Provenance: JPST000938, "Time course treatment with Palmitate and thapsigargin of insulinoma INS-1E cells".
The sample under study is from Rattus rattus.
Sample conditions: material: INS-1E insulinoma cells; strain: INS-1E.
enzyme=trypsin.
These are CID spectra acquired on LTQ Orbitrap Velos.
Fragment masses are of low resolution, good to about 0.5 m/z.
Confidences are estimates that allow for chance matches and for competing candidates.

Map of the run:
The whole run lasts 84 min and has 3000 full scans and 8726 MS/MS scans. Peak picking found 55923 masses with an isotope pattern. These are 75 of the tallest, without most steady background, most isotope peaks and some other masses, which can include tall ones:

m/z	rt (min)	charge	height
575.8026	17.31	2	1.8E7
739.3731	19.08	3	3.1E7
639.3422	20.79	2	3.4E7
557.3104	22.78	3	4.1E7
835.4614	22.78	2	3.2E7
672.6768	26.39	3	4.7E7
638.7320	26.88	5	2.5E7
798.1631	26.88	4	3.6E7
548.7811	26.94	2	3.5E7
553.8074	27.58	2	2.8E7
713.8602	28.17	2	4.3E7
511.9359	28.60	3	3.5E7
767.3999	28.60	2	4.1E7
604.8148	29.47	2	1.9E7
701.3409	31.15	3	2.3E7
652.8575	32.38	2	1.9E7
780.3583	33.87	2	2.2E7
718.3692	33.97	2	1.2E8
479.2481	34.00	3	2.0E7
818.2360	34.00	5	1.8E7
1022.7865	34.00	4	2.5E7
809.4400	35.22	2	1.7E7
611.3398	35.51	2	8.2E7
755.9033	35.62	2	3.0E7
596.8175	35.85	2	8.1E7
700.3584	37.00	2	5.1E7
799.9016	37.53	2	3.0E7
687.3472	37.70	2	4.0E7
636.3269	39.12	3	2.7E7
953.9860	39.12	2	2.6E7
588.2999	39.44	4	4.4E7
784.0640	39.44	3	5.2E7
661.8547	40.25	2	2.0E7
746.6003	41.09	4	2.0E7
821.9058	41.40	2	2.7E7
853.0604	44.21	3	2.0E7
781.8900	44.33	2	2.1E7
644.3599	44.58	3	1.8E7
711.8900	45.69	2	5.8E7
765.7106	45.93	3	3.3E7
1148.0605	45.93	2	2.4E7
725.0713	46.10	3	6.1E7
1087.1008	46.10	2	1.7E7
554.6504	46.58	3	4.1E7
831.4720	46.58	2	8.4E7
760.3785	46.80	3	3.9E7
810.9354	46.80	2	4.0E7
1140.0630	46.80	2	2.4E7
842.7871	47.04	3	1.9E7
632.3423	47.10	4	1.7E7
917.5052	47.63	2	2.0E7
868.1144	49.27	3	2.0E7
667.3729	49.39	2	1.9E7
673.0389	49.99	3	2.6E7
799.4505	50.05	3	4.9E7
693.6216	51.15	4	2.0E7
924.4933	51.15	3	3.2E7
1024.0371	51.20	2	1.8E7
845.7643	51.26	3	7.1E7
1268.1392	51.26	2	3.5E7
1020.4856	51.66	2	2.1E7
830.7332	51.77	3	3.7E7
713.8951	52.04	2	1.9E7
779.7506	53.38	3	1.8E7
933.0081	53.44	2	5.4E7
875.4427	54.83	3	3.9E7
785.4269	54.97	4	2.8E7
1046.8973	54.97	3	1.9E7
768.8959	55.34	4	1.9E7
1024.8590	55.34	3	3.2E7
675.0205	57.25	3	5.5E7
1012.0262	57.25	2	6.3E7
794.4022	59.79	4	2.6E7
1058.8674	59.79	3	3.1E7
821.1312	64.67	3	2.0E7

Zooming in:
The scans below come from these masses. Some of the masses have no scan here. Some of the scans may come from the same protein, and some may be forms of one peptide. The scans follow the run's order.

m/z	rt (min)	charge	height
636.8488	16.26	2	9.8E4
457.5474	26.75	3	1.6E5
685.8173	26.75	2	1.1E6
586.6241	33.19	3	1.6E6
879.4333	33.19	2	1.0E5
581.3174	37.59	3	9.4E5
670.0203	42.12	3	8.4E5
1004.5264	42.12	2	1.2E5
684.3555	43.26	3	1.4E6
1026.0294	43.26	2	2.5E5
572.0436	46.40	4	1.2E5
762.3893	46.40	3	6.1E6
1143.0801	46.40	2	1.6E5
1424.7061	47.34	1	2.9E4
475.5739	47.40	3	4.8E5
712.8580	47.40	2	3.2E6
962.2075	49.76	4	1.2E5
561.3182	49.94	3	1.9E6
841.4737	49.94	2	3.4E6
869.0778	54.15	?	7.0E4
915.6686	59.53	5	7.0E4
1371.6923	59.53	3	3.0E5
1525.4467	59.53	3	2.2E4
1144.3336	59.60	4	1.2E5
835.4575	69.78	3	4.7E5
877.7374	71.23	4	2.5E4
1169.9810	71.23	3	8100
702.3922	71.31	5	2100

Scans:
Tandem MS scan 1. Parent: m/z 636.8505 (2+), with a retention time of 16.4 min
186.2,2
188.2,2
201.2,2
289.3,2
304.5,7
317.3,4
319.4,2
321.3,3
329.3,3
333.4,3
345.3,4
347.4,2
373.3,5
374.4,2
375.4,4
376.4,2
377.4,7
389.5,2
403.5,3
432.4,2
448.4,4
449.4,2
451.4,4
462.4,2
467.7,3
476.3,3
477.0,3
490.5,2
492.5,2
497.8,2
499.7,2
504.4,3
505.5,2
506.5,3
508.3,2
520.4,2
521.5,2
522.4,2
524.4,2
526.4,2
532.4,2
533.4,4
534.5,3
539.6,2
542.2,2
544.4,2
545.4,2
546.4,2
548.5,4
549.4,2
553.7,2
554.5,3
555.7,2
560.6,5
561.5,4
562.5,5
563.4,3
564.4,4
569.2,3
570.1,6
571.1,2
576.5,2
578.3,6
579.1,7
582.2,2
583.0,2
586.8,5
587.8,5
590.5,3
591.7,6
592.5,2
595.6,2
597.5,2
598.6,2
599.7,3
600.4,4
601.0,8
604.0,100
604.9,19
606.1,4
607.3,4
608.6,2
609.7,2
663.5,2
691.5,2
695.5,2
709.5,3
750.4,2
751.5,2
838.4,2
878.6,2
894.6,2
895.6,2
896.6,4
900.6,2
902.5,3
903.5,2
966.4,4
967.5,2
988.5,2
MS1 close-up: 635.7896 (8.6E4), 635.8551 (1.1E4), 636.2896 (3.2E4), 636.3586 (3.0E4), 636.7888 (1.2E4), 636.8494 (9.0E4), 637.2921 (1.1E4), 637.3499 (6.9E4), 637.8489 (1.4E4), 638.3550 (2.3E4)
Likeliest peptide: [Acetyl]-M[Oxidation]MGLIFAK[iTRAQ8plex]
Probability correct: 0.70
Could also be: [Acetyl]-MM[Oxidation]GLIFAK[iTRAQ8plex] (0.10)
Peak labels (best match):
451.4	y_1
522.4	y_2
604.0	b_5
604.9	b_5 isotope
751.5	b_6

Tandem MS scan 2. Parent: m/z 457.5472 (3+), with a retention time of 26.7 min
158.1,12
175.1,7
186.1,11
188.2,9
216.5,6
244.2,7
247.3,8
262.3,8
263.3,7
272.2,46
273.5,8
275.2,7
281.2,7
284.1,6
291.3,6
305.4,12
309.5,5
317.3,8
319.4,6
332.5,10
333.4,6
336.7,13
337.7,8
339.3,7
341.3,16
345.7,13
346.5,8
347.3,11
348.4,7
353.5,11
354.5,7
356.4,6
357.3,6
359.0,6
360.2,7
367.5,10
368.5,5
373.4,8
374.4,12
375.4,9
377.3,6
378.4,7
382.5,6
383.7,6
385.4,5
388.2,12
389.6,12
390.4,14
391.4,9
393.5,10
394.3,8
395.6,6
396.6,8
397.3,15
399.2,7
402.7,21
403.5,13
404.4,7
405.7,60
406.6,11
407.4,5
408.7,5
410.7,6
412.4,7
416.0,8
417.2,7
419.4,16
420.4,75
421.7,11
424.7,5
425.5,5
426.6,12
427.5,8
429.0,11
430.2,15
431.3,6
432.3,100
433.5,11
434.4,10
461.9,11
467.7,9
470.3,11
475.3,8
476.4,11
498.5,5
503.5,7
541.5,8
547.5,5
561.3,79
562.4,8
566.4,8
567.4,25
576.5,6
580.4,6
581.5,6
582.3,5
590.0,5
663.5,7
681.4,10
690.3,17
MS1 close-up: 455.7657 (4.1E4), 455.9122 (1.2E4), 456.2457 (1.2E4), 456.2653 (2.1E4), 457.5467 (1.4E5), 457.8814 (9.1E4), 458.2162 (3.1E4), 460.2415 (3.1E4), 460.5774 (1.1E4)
Likeliest peptide: [iTRAQ8plex]-DFNEEC[Carbamidomethyl]PR
Probability correct: 0.99
Peak labels:
158.1	y_1-NH3
175.1	y_1
272.2	y_2
345.7	y_5 2+
402.7	y_6 2+
405.7	b_4 2+
420.4	b_1
432.3	y_3
433.5	y_3 isotope
470.3	b_5 2+
476.4	y_7 2+
561.3	y_4
562.4	y_4 isotope
567.4	b_2
681.4	b_3
690.3	y_5

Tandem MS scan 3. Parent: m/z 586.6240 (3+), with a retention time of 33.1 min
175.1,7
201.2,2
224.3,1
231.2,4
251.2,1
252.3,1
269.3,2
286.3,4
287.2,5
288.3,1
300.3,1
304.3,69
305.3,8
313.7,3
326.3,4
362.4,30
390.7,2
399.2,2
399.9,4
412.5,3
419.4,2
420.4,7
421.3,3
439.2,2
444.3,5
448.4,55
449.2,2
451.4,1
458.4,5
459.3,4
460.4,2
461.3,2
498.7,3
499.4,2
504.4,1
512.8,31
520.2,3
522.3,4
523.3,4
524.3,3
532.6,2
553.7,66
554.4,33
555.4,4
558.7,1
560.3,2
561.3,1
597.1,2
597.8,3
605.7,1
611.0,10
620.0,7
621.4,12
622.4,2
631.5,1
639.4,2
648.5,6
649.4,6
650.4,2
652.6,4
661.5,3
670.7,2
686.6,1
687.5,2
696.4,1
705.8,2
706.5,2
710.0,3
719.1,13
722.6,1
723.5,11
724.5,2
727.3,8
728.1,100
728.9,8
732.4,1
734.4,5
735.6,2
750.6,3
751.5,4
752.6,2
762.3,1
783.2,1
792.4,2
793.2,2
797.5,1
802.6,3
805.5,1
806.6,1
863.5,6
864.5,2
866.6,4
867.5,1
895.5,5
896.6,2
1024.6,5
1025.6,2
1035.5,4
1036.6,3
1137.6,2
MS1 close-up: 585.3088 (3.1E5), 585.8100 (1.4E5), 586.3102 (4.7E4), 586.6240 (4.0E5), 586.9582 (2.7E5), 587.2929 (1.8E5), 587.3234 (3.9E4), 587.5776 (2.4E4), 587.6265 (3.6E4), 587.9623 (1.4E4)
Likeliest peptide: [iTRAQ8plex]-RFDGDELTTDER
Probability correct: 0.99
Peak labels:
175.1	y_1
231.2	b_1 2+
286.3	y_2-H2O
287.2	y_2-NH3
304.3	y_2
362.4	b_3 2+
448.4	b_5 2+
512.8	b_6 2+
520.2	y_4
611.0	b_8-H2O 2+
620.0	b_8 2+
621.4	y_5
622.4	y_5 isotope
706.5	b_3-NH3
719.1	b_10-H2O 2+
723.5	b_3
724.5	b_3 isotope
728.1	b_10 2+
734.4	y_6
735.6	y_6 isotope
863.5	y_7
864.5	y_7 isotope
895.5	b_5
896.6	b_5 isotope
1024.6	b_6
1025.6	b_6 isotope
1035.5	y_9
1036.6	y_9 isotope
1137.6	b_7

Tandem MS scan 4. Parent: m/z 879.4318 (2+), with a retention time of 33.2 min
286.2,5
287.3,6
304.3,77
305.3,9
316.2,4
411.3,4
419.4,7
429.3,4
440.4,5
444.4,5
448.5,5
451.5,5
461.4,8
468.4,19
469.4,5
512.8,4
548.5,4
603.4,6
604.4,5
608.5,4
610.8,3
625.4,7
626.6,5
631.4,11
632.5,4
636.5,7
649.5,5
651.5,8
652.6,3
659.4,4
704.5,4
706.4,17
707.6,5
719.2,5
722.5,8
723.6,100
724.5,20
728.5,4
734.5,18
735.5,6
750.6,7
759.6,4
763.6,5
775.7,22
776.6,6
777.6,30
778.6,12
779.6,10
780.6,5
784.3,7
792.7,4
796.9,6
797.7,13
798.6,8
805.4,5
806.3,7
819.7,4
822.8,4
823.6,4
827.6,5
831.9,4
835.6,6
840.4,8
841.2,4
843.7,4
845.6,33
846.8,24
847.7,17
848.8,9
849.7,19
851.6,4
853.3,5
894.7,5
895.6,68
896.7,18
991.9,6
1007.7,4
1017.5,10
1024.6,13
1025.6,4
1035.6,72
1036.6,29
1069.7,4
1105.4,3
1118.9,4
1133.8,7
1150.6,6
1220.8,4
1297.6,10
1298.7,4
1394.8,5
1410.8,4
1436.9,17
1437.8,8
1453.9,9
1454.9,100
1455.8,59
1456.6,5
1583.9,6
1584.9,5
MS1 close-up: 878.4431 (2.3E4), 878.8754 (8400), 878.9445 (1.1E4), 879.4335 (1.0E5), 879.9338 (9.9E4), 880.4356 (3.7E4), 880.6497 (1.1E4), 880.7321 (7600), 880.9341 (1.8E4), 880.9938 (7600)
The same neutral mass as scan 3, in a different charge state and at about the same time. Recurring here: that scan's b_3, b_5, b_6, y_2, y_6 and y_9.
Likeliest peptide: [iTRAQ8plex]-RFDGDELTTDER
Probability correct: 0.99
Peak labels:
286.2	y_2-H2O
287.3	y_2-NH3
304.3	y_2
419.4	y_3
461.4	b_1
603.4	y_5-H2O
608.5	b_2
649.5	y_11 2+
706.4	b_3-NH3
707.6	b_3-NH3 isotope
723.6	b_3
724.5	b_3 isotope
734.5	y_6
735.5	y_6 isotope
763.6	b_4-NH3
845.6	y_7-H2O
895.6	b_5
896.7	b_5 isotope
1007.7	b_6-NH3
1017.5	y_9-H2O
1024.6	b_6
1025.6	b_6 isotope
1035.6	y_9
1036.6	y_9 isotope
1150.6	y_10
1220.8	b_8-H2O
1297.6	y_11
1298.7	y_11 isotope
1436.9	b_10-H2O
1454.9	b_10
1455.8	b_10 isotope
1583.9	b_11
1584.9	b_11 isotope

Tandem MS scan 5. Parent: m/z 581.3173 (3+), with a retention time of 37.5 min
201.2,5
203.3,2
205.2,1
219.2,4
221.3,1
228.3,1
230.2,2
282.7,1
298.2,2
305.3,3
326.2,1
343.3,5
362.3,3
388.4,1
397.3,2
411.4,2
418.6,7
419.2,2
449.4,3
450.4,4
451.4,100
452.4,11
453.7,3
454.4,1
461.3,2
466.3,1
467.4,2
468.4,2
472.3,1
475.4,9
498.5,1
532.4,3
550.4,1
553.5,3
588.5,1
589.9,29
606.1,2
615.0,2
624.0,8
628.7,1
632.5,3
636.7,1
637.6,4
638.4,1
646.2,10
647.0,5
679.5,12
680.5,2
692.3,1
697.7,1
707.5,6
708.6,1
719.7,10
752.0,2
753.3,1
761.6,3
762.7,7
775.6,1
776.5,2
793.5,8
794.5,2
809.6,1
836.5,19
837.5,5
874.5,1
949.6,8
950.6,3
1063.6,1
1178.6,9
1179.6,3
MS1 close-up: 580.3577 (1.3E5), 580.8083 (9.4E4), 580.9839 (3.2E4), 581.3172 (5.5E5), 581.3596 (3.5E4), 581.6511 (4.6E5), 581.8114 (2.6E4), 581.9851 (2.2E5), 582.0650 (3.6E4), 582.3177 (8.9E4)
Likeliest peptide: [iTRAQ8plex]-GSEEELNDIK[iTRAQ8plex]
Probability correct: 0.99
Peak labels:
362.3	b_1
449.4	b_2
451.4	y_1
452.4	y_1 isotope
453.7	y_5 2+
475.4	b_6 2+
532.4	b_7 2+
589.9	b_8 2+
646.2	b_9 2+
679.5	y_3
680.5	y_3 isotope
707.5	b_4
708.6	b_4 isotope
793.5	y_4
794.5	y_4 isotope
836.5	b_5
837.5	b_5 isotope
949.6	b_6
950.6	b_6 isotope
1063.6	b_7
1178.6	b_8
1179.6	b_8 isotope

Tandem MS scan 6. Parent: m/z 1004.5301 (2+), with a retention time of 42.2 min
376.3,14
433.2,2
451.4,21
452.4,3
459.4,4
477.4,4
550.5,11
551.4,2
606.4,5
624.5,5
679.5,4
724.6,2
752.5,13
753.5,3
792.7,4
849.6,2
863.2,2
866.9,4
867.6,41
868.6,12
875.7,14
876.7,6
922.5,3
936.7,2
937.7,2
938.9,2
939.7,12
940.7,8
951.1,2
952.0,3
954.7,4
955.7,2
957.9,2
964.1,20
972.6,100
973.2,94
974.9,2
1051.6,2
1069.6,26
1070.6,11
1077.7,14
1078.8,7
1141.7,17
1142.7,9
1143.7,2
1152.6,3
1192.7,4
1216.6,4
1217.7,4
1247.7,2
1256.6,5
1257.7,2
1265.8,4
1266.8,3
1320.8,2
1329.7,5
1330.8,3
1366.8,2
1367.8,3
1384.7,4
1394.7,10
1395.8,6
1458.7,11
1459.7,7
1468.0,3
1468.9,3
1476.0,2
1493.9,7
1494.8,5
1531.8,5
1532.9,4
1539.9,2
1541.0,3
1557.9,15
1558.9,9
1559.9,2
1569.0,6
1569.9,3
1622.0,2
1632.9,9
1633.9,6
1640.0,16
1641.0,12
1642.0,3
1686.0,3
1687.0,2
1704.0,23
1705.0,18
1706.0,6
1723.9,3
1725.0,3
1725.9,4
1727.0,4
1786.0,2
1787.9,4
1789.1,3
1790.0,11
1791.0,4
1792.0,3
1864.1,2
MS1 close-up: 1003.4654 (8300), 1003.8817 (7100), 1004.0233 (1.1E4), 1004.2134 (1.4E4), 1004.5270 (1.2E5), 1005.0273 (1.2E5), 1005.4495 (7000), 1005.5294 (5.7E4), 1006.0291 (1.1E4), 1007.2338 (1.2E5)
Likeliest peptide: [iTRAQ8plex]-ATFQDSDM[Oxidation]LEVK[iTRAQ8plex]
Probability correct: 0.99
Peak labels:
376.3	b_1
451.4	y_1
452.4	y_1 isotope
459.4	b_2-H2O
477.4	b_2
550.5	y_2
551.4	y_2 isotope
606.4	b_3-H2O
624.5	b_3
679.5	y_3
752.5	b_4
753.5	b_4 isotope
792.7	y_4
849.6	b_5-H2O
867.6	b_5
868.6	b_5 isotope
939.7	y_5
940.7	y_5 isotope
954.7	b_6
955.7	b_6 isotope
1051.6	b_7-H2O
1069.6	b_7
1070.6	b_7 isotope
1141.7	y_7
1142.7	y_7 isotope
1216.6	b_8
1256.6	y_8
1257.7	y_8 isotope
1329.7	b_9
1330.8	b_9 isotope
1366.8	y_9-H2O
1367.8	y_9-NH3
1384.7	y_9
1458.7	b_10
1459.7	b_10 isotope
1531.8	y_10
1532.9	y_10 isotope
1539.9	b_11-H2O
1557.9	b_11
1558.9	b_11 isotope
1632.9	y_11
1633.9	y_11 isotope

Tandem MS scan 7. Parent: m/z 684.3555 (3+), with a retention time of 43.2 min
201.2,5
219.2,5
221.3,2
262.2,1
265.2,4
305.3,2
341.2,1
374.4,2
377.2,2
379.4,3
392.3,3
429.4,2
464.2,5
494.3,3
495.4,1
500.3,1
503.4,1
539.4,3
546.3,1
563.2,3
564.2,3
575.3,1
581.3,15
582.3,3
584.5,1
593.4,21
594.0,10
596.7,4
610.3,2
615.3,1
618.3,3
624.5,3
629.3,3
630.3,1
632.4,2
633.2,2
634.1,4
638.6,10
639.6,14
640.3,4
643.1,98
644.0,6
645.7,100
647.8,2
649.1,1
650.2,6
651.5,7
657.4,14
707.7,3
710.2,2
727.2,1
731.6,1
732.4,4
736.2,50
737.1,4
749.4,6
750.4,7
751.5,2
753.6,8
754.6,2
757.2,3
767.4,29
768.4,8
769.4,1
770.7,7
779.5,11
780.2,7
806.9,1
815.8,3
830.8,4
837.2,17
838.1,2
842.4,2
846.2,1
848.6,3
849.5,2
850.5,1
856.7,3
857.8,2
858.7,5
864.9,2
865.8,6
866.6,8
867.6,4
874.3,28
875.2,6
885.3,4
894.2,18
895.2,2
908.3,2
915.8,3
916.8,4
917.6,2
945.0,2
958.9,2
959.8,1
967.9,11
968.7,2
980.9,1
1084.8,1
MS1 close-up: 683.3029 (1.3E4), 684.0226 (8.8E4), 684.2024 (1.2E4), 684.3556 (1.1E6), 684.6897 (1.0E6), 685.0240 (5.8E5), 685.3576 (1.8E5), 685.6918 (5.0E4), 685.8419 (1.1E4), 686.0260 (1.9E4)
Likeliest peptide: [iTRAQ8plex]-SFVDK[iTRAQ8plex]VGESN[Deamidated]NM[Oxidation]V
Probability correct: 0.80
Could also be: [iTRAQ8plex]-SFVDK[iTRAQ8plex]VGESNN[Deamidated]M[Oxidation]V (0.20)
Peak labels (best match):
265.2	y_2
379.4	y_3
392.3	b_1
494.3	y_4
495.4	y_4 isotope
539.4	b_2
581.3	y_5
582.3	y_5 isotope
593.4	b_5 2+
638.6	b_3
643.1	b_6 2+
736.2	b_8 2+
753.6	b_4
754.6	b_4 isotope
757.2	y_11 2+
767.4	y_7
768.4	y_7 isotope
779.5	b_9 2+
837.2	b_10 2+
866.6	y_8
867.6	y_8 isotope
894.2	b_11 2+
967.9	b_12 2+

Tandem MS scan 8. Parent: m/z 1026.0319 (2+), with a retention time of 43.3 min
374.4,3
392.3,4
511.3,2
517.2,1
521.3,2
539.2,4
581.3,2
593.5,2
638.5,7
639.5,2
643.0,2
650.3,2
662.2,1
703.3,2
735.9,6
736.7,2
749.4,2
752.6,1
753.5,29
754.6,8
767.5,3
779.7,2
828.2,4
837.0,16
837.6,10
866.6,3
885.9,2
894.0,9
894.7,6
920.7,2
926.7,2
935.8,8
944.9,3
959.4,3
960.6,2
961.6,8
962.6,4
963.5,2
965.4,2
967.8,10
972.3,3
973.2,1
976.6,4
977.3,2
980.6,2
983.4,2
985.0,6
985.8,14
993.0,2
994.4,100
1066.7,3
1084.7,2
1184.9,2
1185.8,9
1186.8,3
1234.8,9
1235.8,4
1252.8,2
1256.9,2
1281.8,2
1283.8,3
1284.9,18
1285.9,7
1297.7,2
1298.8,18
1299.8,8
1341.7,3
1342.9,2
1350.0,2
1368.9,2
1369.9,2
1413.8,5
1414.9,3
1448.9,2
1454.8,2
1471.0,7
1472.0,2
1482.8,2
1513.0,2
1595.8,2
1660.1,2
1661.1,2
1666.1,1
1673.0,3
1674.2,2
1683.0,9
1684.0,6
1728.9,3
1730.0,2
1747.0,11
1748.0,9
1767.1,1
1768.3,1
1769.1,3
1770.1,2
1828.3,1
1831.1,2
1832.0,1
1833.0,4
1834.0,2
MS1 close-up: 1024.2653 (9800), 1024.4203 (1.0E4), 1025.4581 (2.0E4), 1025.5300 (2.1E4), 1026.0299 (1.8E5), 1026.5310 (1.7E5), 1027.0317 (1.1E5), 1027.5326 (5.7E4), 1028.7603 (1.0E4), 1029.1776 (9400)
Likeliest peptide: [iTRAQ8plex]-SFVDK[iTRAQ8plex]VGESN[Deamidated]NM[Oxidation]V
Probability correct: 0.85
Could also be: [iTRAQ8plex]-SFVDK[iTRAQ8plex]VGESNN[Deamidated]M[Oxidation]V (0.10)
Peak labels (best match):
392.3	b_1
581.3	y_5
638.5	b_3
639.5	b_3 isotope
753.5	b_4
754.6	b_4 isotope
767.5	y_7
837.0	b_10 2+
894.0	b_11 2+
967.8	b_12 2+
1185.8	b_5
1186.8	b_5 isotope
1256.9	a_6
1284.9	b_6
1285.9	b_6 isotope
1298.8	y_9
1299.8	y_9 isotope
1341.7	b_7
1342.9	b_7 isotope
1413.8	y_10
1414.9	y_10 isotope
1471.0	b_8
1472.0	b_8 isotope
1513.0	y_11
1673.0	b_10
1674.2	b_10 isotope
1769.1	b_11-H2O
1770.1	b_11-H2O isotope

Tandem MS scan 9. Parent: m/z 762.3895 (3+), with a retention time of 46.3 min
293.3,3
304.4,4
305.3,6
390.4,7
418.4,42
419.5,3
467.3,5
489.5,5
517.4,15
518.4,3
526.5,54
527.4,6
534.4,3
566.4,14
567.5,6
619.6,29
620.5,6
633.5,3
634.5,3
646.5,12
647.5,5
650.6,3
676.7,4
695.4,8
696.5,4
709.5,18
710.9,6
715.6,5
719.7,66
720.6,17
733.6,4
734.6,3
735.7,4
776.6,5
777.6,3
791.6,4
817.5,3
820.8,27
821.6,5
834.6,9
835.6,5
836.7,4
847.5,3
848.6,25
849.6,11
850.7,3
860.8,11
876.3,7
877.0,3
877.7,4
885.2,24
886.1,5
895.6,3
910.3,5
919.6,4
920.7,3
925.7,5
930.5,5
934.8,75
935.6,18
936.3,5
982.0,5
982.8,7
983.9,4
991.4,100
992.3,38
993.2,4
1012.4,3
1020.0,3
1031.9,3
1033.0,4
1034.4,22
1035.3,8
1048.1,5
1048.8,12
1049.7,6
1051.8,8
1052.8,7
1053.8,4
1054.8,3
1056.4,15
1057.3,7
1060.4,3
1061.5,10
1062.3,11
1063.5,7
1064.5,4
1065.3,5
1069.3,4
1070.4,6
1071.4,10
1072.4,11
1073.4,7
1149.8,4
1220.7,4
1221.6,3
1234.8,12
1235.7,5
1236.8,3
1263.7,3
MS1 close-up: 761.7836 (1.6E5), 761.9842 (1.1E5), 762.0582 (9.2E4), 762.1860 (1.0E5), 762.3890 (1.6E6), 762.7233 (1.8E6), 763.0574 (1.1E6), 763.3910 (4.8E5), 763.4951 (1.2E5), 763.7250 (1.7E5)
Likeliest peptide: [iTRAQ8plex]-LVESDAEADTVREVYER
Probability correct: 0.99
Peak labels:
390.4	a_1
418.4	b_1
419.5	b_1 isotope
467.3	y_3
489.5	a_2
517.4	b_2 or y_8-H2O 2+
526.5	y_8 2+
566.4	y_4
567.5	y_4 isotope
619.6	y_10 2+
646.5	b_3
647.5	b_3 isotope
695.4	y_5
696.5	y_5 isotope
719.7	y_12 2+
733.6	b_4
820.8	y_14 2+
834.6	y_6-NH3
835.6	y_6-NH3 isotope
848.6	b_5
849.6	b_5 isotope
860.8	b_13 2+
885.2	y_15 2+
919.6	b_6
920.7	b_6 isotope
934.8	y_16 2+
991.4	b_15 2+
1048.8	b_7
1049.7	b_7 isotope
1056.4	b_16 2+
1234.8	b_9
1235.7	b_9 isotope

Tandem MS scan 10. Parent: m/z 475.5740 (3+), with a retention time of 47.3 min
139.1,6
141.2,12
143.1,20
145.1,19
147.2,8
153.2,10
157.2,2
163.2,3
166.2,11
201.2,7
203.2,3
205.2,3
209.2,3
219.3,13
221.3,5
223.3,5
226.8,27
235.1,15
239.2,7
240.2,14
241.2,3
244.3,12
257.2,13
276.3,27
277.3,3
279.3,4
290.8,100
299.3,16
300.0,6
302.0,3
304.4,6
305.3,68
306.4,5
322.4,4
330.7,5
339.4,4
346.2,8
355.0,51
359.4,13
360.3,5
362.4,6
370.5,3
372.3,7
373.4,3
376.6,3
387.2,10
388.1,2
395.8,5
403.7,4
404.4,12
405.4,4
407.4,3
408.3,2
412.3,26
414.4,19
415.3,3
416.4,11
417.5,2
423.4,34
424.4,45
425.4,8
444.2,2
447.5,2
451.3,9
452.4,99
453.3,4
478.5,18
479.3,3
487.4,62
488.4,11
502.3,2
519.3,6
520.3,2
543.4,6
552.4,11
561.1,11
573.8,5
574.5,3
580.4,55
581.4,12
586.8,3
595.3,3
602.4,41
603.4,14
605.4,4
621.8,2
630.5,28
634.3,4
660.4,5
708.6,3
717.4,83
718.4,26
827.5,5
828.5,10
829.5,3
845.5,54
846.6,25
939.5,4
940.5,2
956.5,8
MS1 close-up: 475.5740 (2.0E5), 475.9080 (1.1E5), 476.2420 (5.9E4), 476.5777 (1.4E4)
Likeliest peptide: [iTRAQ8plex]-FQQDDAHIF
Probability correct: 0.99
Peak labels:
166.2	y_1
226.8	b_1 2+
244.3	y_4 2+
279.3	y_2
290.8	b_2 2+
355.0	b_3 2+
359.4	y_6 2+
412.3	b_4 2+
414.4	y_7-H2O 2+
416.4	y_3
417.5	y_3 isotope
423.4	y_7 2+
424.4	a_1
452.4	b_1
453.3	b_1 isotope
487.4	y_4 or y_8 2+
552.4	a_2
580.4	b_2
581.4	b_2 isotope
602.4	y_5
603.4	y_5 isotope
630.5	b_8 2+
708.6	b_3
717.4	y_6
718.4	y_6 isotope
845.5	y_7
846.6	y_7 isotope

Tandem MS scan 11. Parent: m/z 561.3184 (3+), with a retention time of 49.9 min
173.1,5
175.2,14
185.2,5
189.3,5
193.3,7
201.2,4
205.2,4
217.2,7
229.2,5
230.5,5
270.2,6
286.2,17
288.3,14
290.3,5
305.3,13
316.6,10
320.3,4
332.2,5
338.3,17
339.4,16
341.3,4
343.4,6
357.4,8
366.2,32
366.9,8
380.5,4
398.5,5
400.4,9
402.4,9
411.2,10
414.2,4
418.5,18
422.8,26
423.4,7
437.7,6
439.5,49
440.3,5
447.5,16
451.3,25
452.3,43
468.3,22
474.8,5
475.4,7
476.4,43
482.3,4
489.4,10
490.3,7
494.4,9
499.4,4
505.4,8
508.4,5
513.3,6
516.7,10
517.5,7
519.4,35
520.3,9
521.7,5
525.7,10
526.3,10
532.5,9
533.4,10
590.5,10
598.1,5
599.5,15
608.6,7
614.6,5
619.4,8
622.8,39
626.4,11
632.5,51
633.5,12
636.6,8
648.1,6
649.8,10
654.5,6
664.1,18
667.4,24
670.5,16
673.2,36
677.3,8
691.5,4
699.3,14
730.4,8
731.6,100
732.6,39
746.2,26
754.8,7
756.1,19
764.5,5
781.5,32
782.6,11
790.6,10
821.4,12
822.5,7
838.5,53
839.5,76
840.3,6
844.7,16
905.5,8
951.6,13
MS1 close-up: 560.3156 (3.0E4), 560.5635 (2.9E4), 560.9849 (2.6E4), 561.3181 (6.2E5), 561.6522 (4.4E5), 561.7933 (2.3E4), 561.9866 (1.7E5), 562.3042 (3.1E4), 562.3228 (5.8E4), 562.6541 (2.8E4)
Likeliest peptide: [iTRAQ8plex]-DVIVIGNDITYR
Probability correct: 0.99
Peak labels:
175.2	y_1
338.3	y_2
439.5	y_3
451.3	b_6 2+
476.4	y_8 2+
508.4	b_7 2+
519.4	b_2
520.3	b_2 isotope
622.8	b_9 2+
632.5	b_3
633.5	b_3 isotope
664.1	b_10-H2O 2+
667.4	y_5
673.2	b_10 2+
731.6	b_4
732.6	b_4 isotope
781.5	y_6
782.6	y_6 isotope
838.5	y_7
844.7	b_5
951.6	y_8

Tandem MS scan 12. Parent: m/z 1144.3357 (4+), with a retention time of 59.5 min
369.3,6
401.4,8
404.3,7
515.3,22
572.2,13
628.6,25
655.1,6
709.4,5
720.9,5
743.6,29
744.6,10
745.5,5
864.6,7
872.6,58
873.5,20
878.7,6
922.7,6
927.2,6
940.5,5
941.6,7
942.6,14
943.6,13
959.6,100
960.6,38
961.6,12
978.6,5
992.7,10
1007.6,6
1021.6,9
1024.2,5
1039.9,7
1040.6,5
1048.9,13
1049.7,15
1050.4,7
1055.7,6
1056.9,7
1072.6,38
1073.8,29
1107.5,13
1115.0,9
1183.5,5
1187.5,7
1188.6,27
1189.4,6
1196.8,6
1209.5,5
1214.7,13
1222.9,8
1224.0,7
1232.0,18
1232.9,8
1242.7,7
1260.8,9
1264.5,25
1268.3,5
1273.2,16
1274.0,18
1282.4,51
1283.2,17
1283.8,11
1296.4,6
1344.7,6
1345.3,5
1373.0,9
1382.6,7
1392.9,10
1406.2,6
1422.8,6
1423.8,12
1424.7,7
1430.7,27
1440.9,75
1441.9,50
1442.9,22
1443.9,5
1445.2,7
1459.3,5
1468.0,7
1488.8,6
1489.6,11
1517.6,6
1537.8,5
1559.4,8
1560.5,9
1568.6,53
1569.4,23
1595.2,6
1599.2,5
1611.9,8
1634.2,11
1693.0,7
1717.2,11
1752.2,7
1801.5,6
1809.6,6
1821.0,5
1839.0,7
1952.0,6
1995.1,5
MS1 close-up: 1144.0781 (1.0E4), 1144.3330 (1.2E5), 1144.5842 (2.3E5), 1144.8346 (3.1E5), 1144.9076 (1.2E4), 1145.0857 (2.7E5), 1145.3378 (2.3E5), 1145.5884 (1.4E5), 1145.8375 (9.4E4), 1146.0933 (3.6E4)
Likeliest peptide: [iTRAQ8plex]-VW[Dioxidation]ELGGC[Carbamidomethyl]ANK[iTRAQ8plex]EVLDYSTPTTNGTPEAALSEDINLIR
Probability correct: 0.85
Peak labels:
401.4	y_3
404.3	b_1
515.3	y_4
628.6	y_5
743.6	y_6
744.6	y_6 isotope
864.6	b_4
872.6	y_7
873.5	y_7 isotope
878.7	b_10 2+
941.6	y_8-H2O
942.6	y_8-NH3
959.6	y_8
960.6	y_8 isotope
978.6	b_6
992.7	b_12 2+
1055.7	y_9-NH3
1072.6	y_9
1073.8	y_9 isotope
1196.8	y_11-H2O
1214.7	y_11
1232.0	b_16 2+ or y_32-H2O 3+
1282.4	b_17 2+
1296.4	y_24 2+
1423.8	y_13-NH3
1424.7	y_13-NH3 isotope
1440.9	y_13
1441.9	y_13 isotope
1488.8	b_21 2+
1995.1	y_19-NH3

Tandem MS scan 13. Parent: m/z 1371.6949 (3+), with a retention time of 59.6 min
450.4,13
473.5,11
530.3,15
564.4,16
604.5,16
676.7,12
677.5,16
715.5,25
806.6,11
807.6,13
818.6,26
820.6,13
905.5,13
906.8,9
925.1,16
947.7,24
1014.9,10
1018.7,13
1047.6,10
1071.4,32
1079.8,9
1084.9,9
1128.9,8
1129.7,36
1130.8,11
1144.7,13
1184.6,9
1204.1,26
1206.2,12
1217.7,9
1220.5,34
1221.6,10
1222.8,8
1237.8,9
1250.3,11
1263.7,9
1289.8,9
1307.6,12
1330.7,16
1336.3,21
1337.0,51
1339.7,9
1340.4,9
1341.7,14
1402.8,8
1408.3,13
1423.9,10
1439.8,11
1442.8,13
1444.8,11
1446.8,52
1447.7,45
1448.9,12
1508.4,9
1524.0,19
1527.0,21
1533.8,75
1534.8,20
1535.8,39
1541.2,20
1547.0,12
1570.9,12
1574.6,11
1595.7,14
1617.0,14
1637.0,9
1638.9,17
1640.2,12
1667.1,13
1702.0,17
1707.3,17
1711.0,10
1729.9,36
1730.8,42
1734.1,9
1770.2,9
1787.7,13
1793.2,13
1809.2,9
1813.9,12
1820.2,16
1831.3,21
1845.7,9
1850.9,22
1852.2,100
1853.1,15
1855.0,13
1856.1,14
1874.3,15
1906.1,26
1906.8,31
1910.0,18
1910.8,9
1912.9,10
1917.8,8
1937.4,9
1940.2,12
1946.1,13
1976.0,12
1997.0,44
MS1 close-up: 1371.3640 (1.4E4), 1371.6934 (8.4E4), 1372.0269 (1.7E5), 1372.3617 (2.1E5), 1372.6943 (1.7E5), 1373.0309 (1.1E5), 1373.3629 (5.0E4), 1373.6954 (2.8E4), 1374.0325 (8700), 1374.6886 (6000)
Likeliest peptide: [iTRAQ8plex]-EM[Oxidation]AQYASNITSVLC[Carbamidomethyl]QFPSQQIANILDSHAATLNR selected as M+1
Probability correct: 0.15
Could also be: [iTRAQ8plex]-ESPPLC[Carbamidomethyl]FASPRPPGRVAPYASASPAPM[Oxidation]RPSTDAAQR (0.10)
Peak labels (best match):
1442.8	b_23-H2O 2+
1508.4	b_24 2+
1637.0	y_15
1667.1	y_30 2+
1730.8	y_31 2+
1770.2	b_29 2+
1852.2	y_17
1853.1	y_17 isotope
1912.9	b_32 2+

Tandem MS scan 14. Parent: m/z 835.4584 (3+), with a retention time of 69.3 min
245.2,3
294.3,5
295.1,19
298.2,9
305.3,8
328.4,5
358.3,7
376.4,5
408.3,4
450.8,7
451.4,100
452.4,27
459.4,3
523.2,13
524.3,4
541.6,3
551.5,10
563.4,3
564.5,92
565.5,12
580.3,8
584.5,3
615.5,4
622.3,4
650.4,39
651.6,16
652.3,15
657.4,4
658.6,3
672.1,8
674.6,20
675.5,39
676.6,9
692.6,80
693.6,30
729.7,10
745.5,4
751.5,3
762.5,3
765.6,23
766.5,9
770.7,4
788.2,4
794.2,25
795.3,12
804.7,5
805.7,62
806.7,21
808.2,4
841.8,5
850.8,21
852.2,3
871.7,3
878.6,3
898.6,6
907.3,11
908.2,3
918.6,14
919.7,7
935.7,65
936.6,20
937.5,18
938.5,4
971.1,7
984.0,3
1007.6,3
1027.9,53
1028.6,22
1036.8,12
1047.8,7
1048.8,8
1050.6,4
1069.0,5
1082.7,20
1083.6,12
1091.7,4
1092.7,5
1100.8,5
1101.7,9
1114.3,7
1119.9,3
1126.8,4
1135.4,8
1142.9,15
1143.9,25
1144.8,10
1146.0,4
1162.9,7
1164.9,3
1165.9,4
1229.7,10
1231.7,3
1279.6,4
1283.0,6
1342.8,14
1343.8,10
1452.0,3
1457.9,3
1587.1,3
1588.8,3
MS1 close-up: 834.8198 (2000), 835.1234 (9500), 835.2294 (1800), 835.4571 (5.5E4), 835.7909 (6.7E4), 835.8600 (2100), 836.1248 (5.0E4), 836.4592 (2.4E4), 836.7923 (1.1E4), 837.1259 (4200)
Likeliest peptide: [Acetyl]-MITSAAGIISLLDEEEPQLK[iTRAQ8plex]
Probability correct: 0.50
Could also be: [iTRAQ8plex]-AFEEQERFIRQSDLK[iTRAQ8plex] (0.15)
Peak labels (best match):
451.4	y_1
452.4	y_1 isotope
564.5	y_2
565.5	y_2 isotope
674.6	y_3-H2O or b_7
675.5	y_3-NH3
676.6	y_3-NH3 isotope
692.6	y_3
693.6	y_3 isotope
729.7	b_14 2+
794.2	b_15 2+ or y_11-H2O 2+
907.3	b_17 2+ or y_13-H2O 2+
918.6	y_5
919.7	y_5 isotope
935.7	y_14-H2O 2+
1027.9	b_19 2+
1047.8	y_6
1082.7	b_11-H2O
1083.6	b_11-H2O isotope
1457.9	b_14

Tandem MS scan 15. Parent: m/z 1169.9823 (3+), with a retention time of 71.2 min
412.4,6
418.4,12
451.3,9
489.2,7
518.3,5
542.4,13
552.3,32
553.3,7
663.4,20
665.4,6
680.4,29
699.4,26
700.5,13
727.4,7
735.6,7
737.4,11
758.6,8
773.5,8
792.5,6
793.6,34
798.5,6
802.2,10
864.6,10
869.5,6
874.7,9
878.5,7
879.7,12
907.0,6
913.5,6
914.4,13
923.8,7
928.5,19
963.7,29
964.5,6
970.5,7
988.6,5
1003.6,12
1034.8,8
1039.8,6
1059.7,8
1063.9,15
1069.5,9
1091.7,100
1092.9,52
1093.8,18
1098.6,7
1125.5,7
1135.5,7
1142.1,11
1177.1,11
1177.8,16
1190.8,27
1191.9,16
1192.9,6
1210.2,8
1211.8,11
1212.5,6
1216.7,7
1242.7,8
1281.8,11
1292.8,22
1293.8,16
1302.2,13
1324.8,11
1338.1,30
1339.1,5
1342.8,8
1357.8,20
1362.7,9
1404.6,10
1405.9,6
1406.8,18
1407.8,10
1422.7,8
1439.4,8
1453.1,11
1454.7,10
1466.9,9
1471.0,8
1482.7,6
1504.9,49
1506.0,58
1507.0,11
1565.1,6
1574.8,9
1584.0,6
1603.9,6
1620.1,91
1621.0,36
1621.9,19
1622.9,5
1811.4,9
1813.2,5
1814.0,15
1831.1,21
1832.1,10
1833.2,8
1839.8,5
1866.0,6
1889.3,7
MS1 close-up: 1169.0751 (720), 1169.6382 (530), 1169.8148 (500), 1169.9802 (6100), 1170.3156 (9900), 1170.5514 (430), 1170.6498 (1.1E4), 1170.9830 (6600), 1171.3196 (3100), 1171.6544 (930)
Likeliest peptide: [iTRAQ8plex]-LLGFGSALLDNVDPNPENFVGAGIIQTK[iTRAQ8plex]
Probability correct: 0.99
Peak labels:
418.4	b_1
451.3	y_1
552.3	y_2
553.3	y_2 isotope
663.4	y_3-NH3
680.4	y_3
735.6	b_4
792.5	b_5
793.6	y_4
879.7	b_6
907.0	b_15-H2O 2+
963.7	y_6
1034.8	y_7
1091.7	y_8
1092.9	y_8 isotope
1190.8	y_9
1191.9	y_9 isotope
1292.8	b_23-H2O 2+
1338.1	y_10
1339.1	y_10 isotope
1504.9	b_12
1620.1	b_13
1621.0	b_13 isotope
1831.1	b_15
1832.1	b_15 isotope

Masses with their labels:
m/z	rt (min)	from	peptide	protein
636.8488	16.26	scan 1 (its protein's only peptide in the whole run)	[Acetyl]-M[Oxidation]MGLIFAK[iTRAQ8plex] (uncertain)	Arl5b, if the peptide is right (rests on one peptide)
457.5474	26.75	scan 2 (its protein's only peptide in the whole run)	[iTRAQ8plex]-DFNEEC[Carbamidomethyl]PR	Ilk (rests on one peptide)
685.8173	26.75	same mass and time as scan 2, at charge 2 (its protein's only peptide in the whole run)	[iTRAQ8plex]-DFNEEC[Carbamidomethyl]PR	Ilk (rests on one peptide)
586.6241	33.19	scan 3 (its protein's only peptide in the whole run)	[iTRAQ8plex]-RFDGDELTTDER	Zzef1 (rests on one peptide)
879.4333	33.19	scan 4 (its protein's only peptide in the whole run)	[iTRAQ8plex]-RFDGDELTTDER	Zzef1 (rests on one peptide)
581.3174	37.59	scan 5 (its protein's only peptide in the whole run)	[iTRAQ8plex]-GSEEELNDIK[iTRAQ8plex]	Dnajc9 (rests on one peptide)
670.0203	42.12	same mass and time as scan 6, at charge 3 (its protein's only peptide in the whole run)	[iTRAQ8plex]-ATFQDSDM[Oxidation]LEVK[iTRAQ8plex]	Dhodh (rests on one peptide)
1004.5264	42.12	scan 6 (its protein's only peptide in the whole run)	[iTRAQ8plex]-ATFQDSDM[Oxidation]LEVK[iTRAQ8plex]	Dhodh (rests on one peptide)
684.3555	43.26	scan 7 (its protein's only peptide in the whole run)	[iTRAQ8plex]-SFVDK[iTRAQ8plex]VGESN[Deamidated]NM[Oxidation]V (site uncertain)	Golt1b (rests on one peptide)
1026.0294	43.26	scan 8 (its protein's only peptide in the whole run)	[iTRAQ8plex]-SFVDK[iTRAQ8plex]VGESN[Deamidated]NM[Oxidation]V (site uncertain)	Golt1b (rests on one peptide)
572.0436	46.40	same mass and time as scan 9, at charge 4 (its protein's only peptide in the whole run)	[iTRAQ8plex]-LVESDAEADTVREVYER	Crnkl1 (rests on one peptide)
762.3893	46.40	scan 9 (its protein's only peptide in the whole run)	[iTRAQ8plex]-LVESDAEADTVREVYER	Crnkl1 (rests on one peptide)
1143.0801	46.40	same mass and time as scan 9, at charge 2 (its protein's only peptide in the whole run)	[iTRAQ8plex]-LVESDAEADTVREVYER	Crnkl1 (rests on one peptide)
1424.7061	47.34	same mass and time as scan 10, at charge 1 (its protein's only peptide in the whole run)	[iTRAQ8plex]-FQQDDAHIF	Tars1 (or a close relative) (rests on one peptide)
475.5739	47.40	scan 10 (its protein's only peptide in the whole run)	[iTRAQ8plex]-FQQDDAHIF	Tars1 (or a close relative) (rests on one peptide)
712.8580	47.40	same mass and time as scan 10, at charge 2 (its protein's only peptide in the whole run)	[iTRAQ8plex]-FQQDDAHIF	Tars1 (or a close relative) (rests on one peptide)
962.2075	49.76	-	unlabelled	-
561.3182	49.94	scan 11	[iTRAQ8plex]-DVIVIGNDITYR	Acaca
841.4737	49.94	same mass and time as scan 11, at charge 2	[iTRAQ8plex]-DVIVIGNDITYR	Acaca
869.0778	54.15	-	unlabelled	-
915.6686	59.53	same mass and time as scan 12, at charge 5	[iTRAQ8plex]-VW[Dioxidation]ELGGC[Carbamidomethyl]ANK[iTRAQ8plex]EVLDYSTPTTNGTPEAALSEDINLIR	Srpra
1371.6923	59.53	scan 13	[iTRAQ8plex]-EM[Oxidation]AQYASNITSVLC[Carbamidomethyl]QFPSQQIANILDSHAATLNR selected as M+1 (only a guess)	Acaca, if the peptide is right
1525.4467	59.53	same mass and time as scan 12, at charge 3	[iTRAQ8plex]-VW[Dioxidation]ELGGC[Carbamidomethyl]ANK[iTRAQ8plex]EVLDYSTPTTNGTPEAALSEDINLIR	Srpra
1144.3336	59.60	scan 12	[iTRAQ8plex]-VW[Dioxidation]ELGGC[Carbamidomethyl]ANK[iTRAQ8plex]EVLDYSTPTTNGTPEAALSEDINLIR	Srpra
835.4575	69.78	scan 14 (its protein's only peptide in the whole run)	[Acetyl]-MITSAAGIISLLDEEEPQLK[iTRAQ8plex] (only a guess)	Psmd1, if the peptide is right (rests on one peptide)
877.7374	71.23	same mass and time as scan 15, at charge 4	[iTRAQ8plex]-LLGFGSALLDNVDPNPENFVGAGIIQTK[iTRAQ8plex]	Ap2a1
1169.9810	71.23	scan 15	[iTRAQ8plex]-LLGFGSALLDNVDPNPENFVGAGIIQTK[iTRAQ8plex]	Ap2a1
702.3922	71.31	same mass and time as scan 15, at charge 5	[iTRAQ8plex]-LLGFGSALLDNVDPNPENFVGAGIIQTK[iTRAQ8plex]	Ap2a1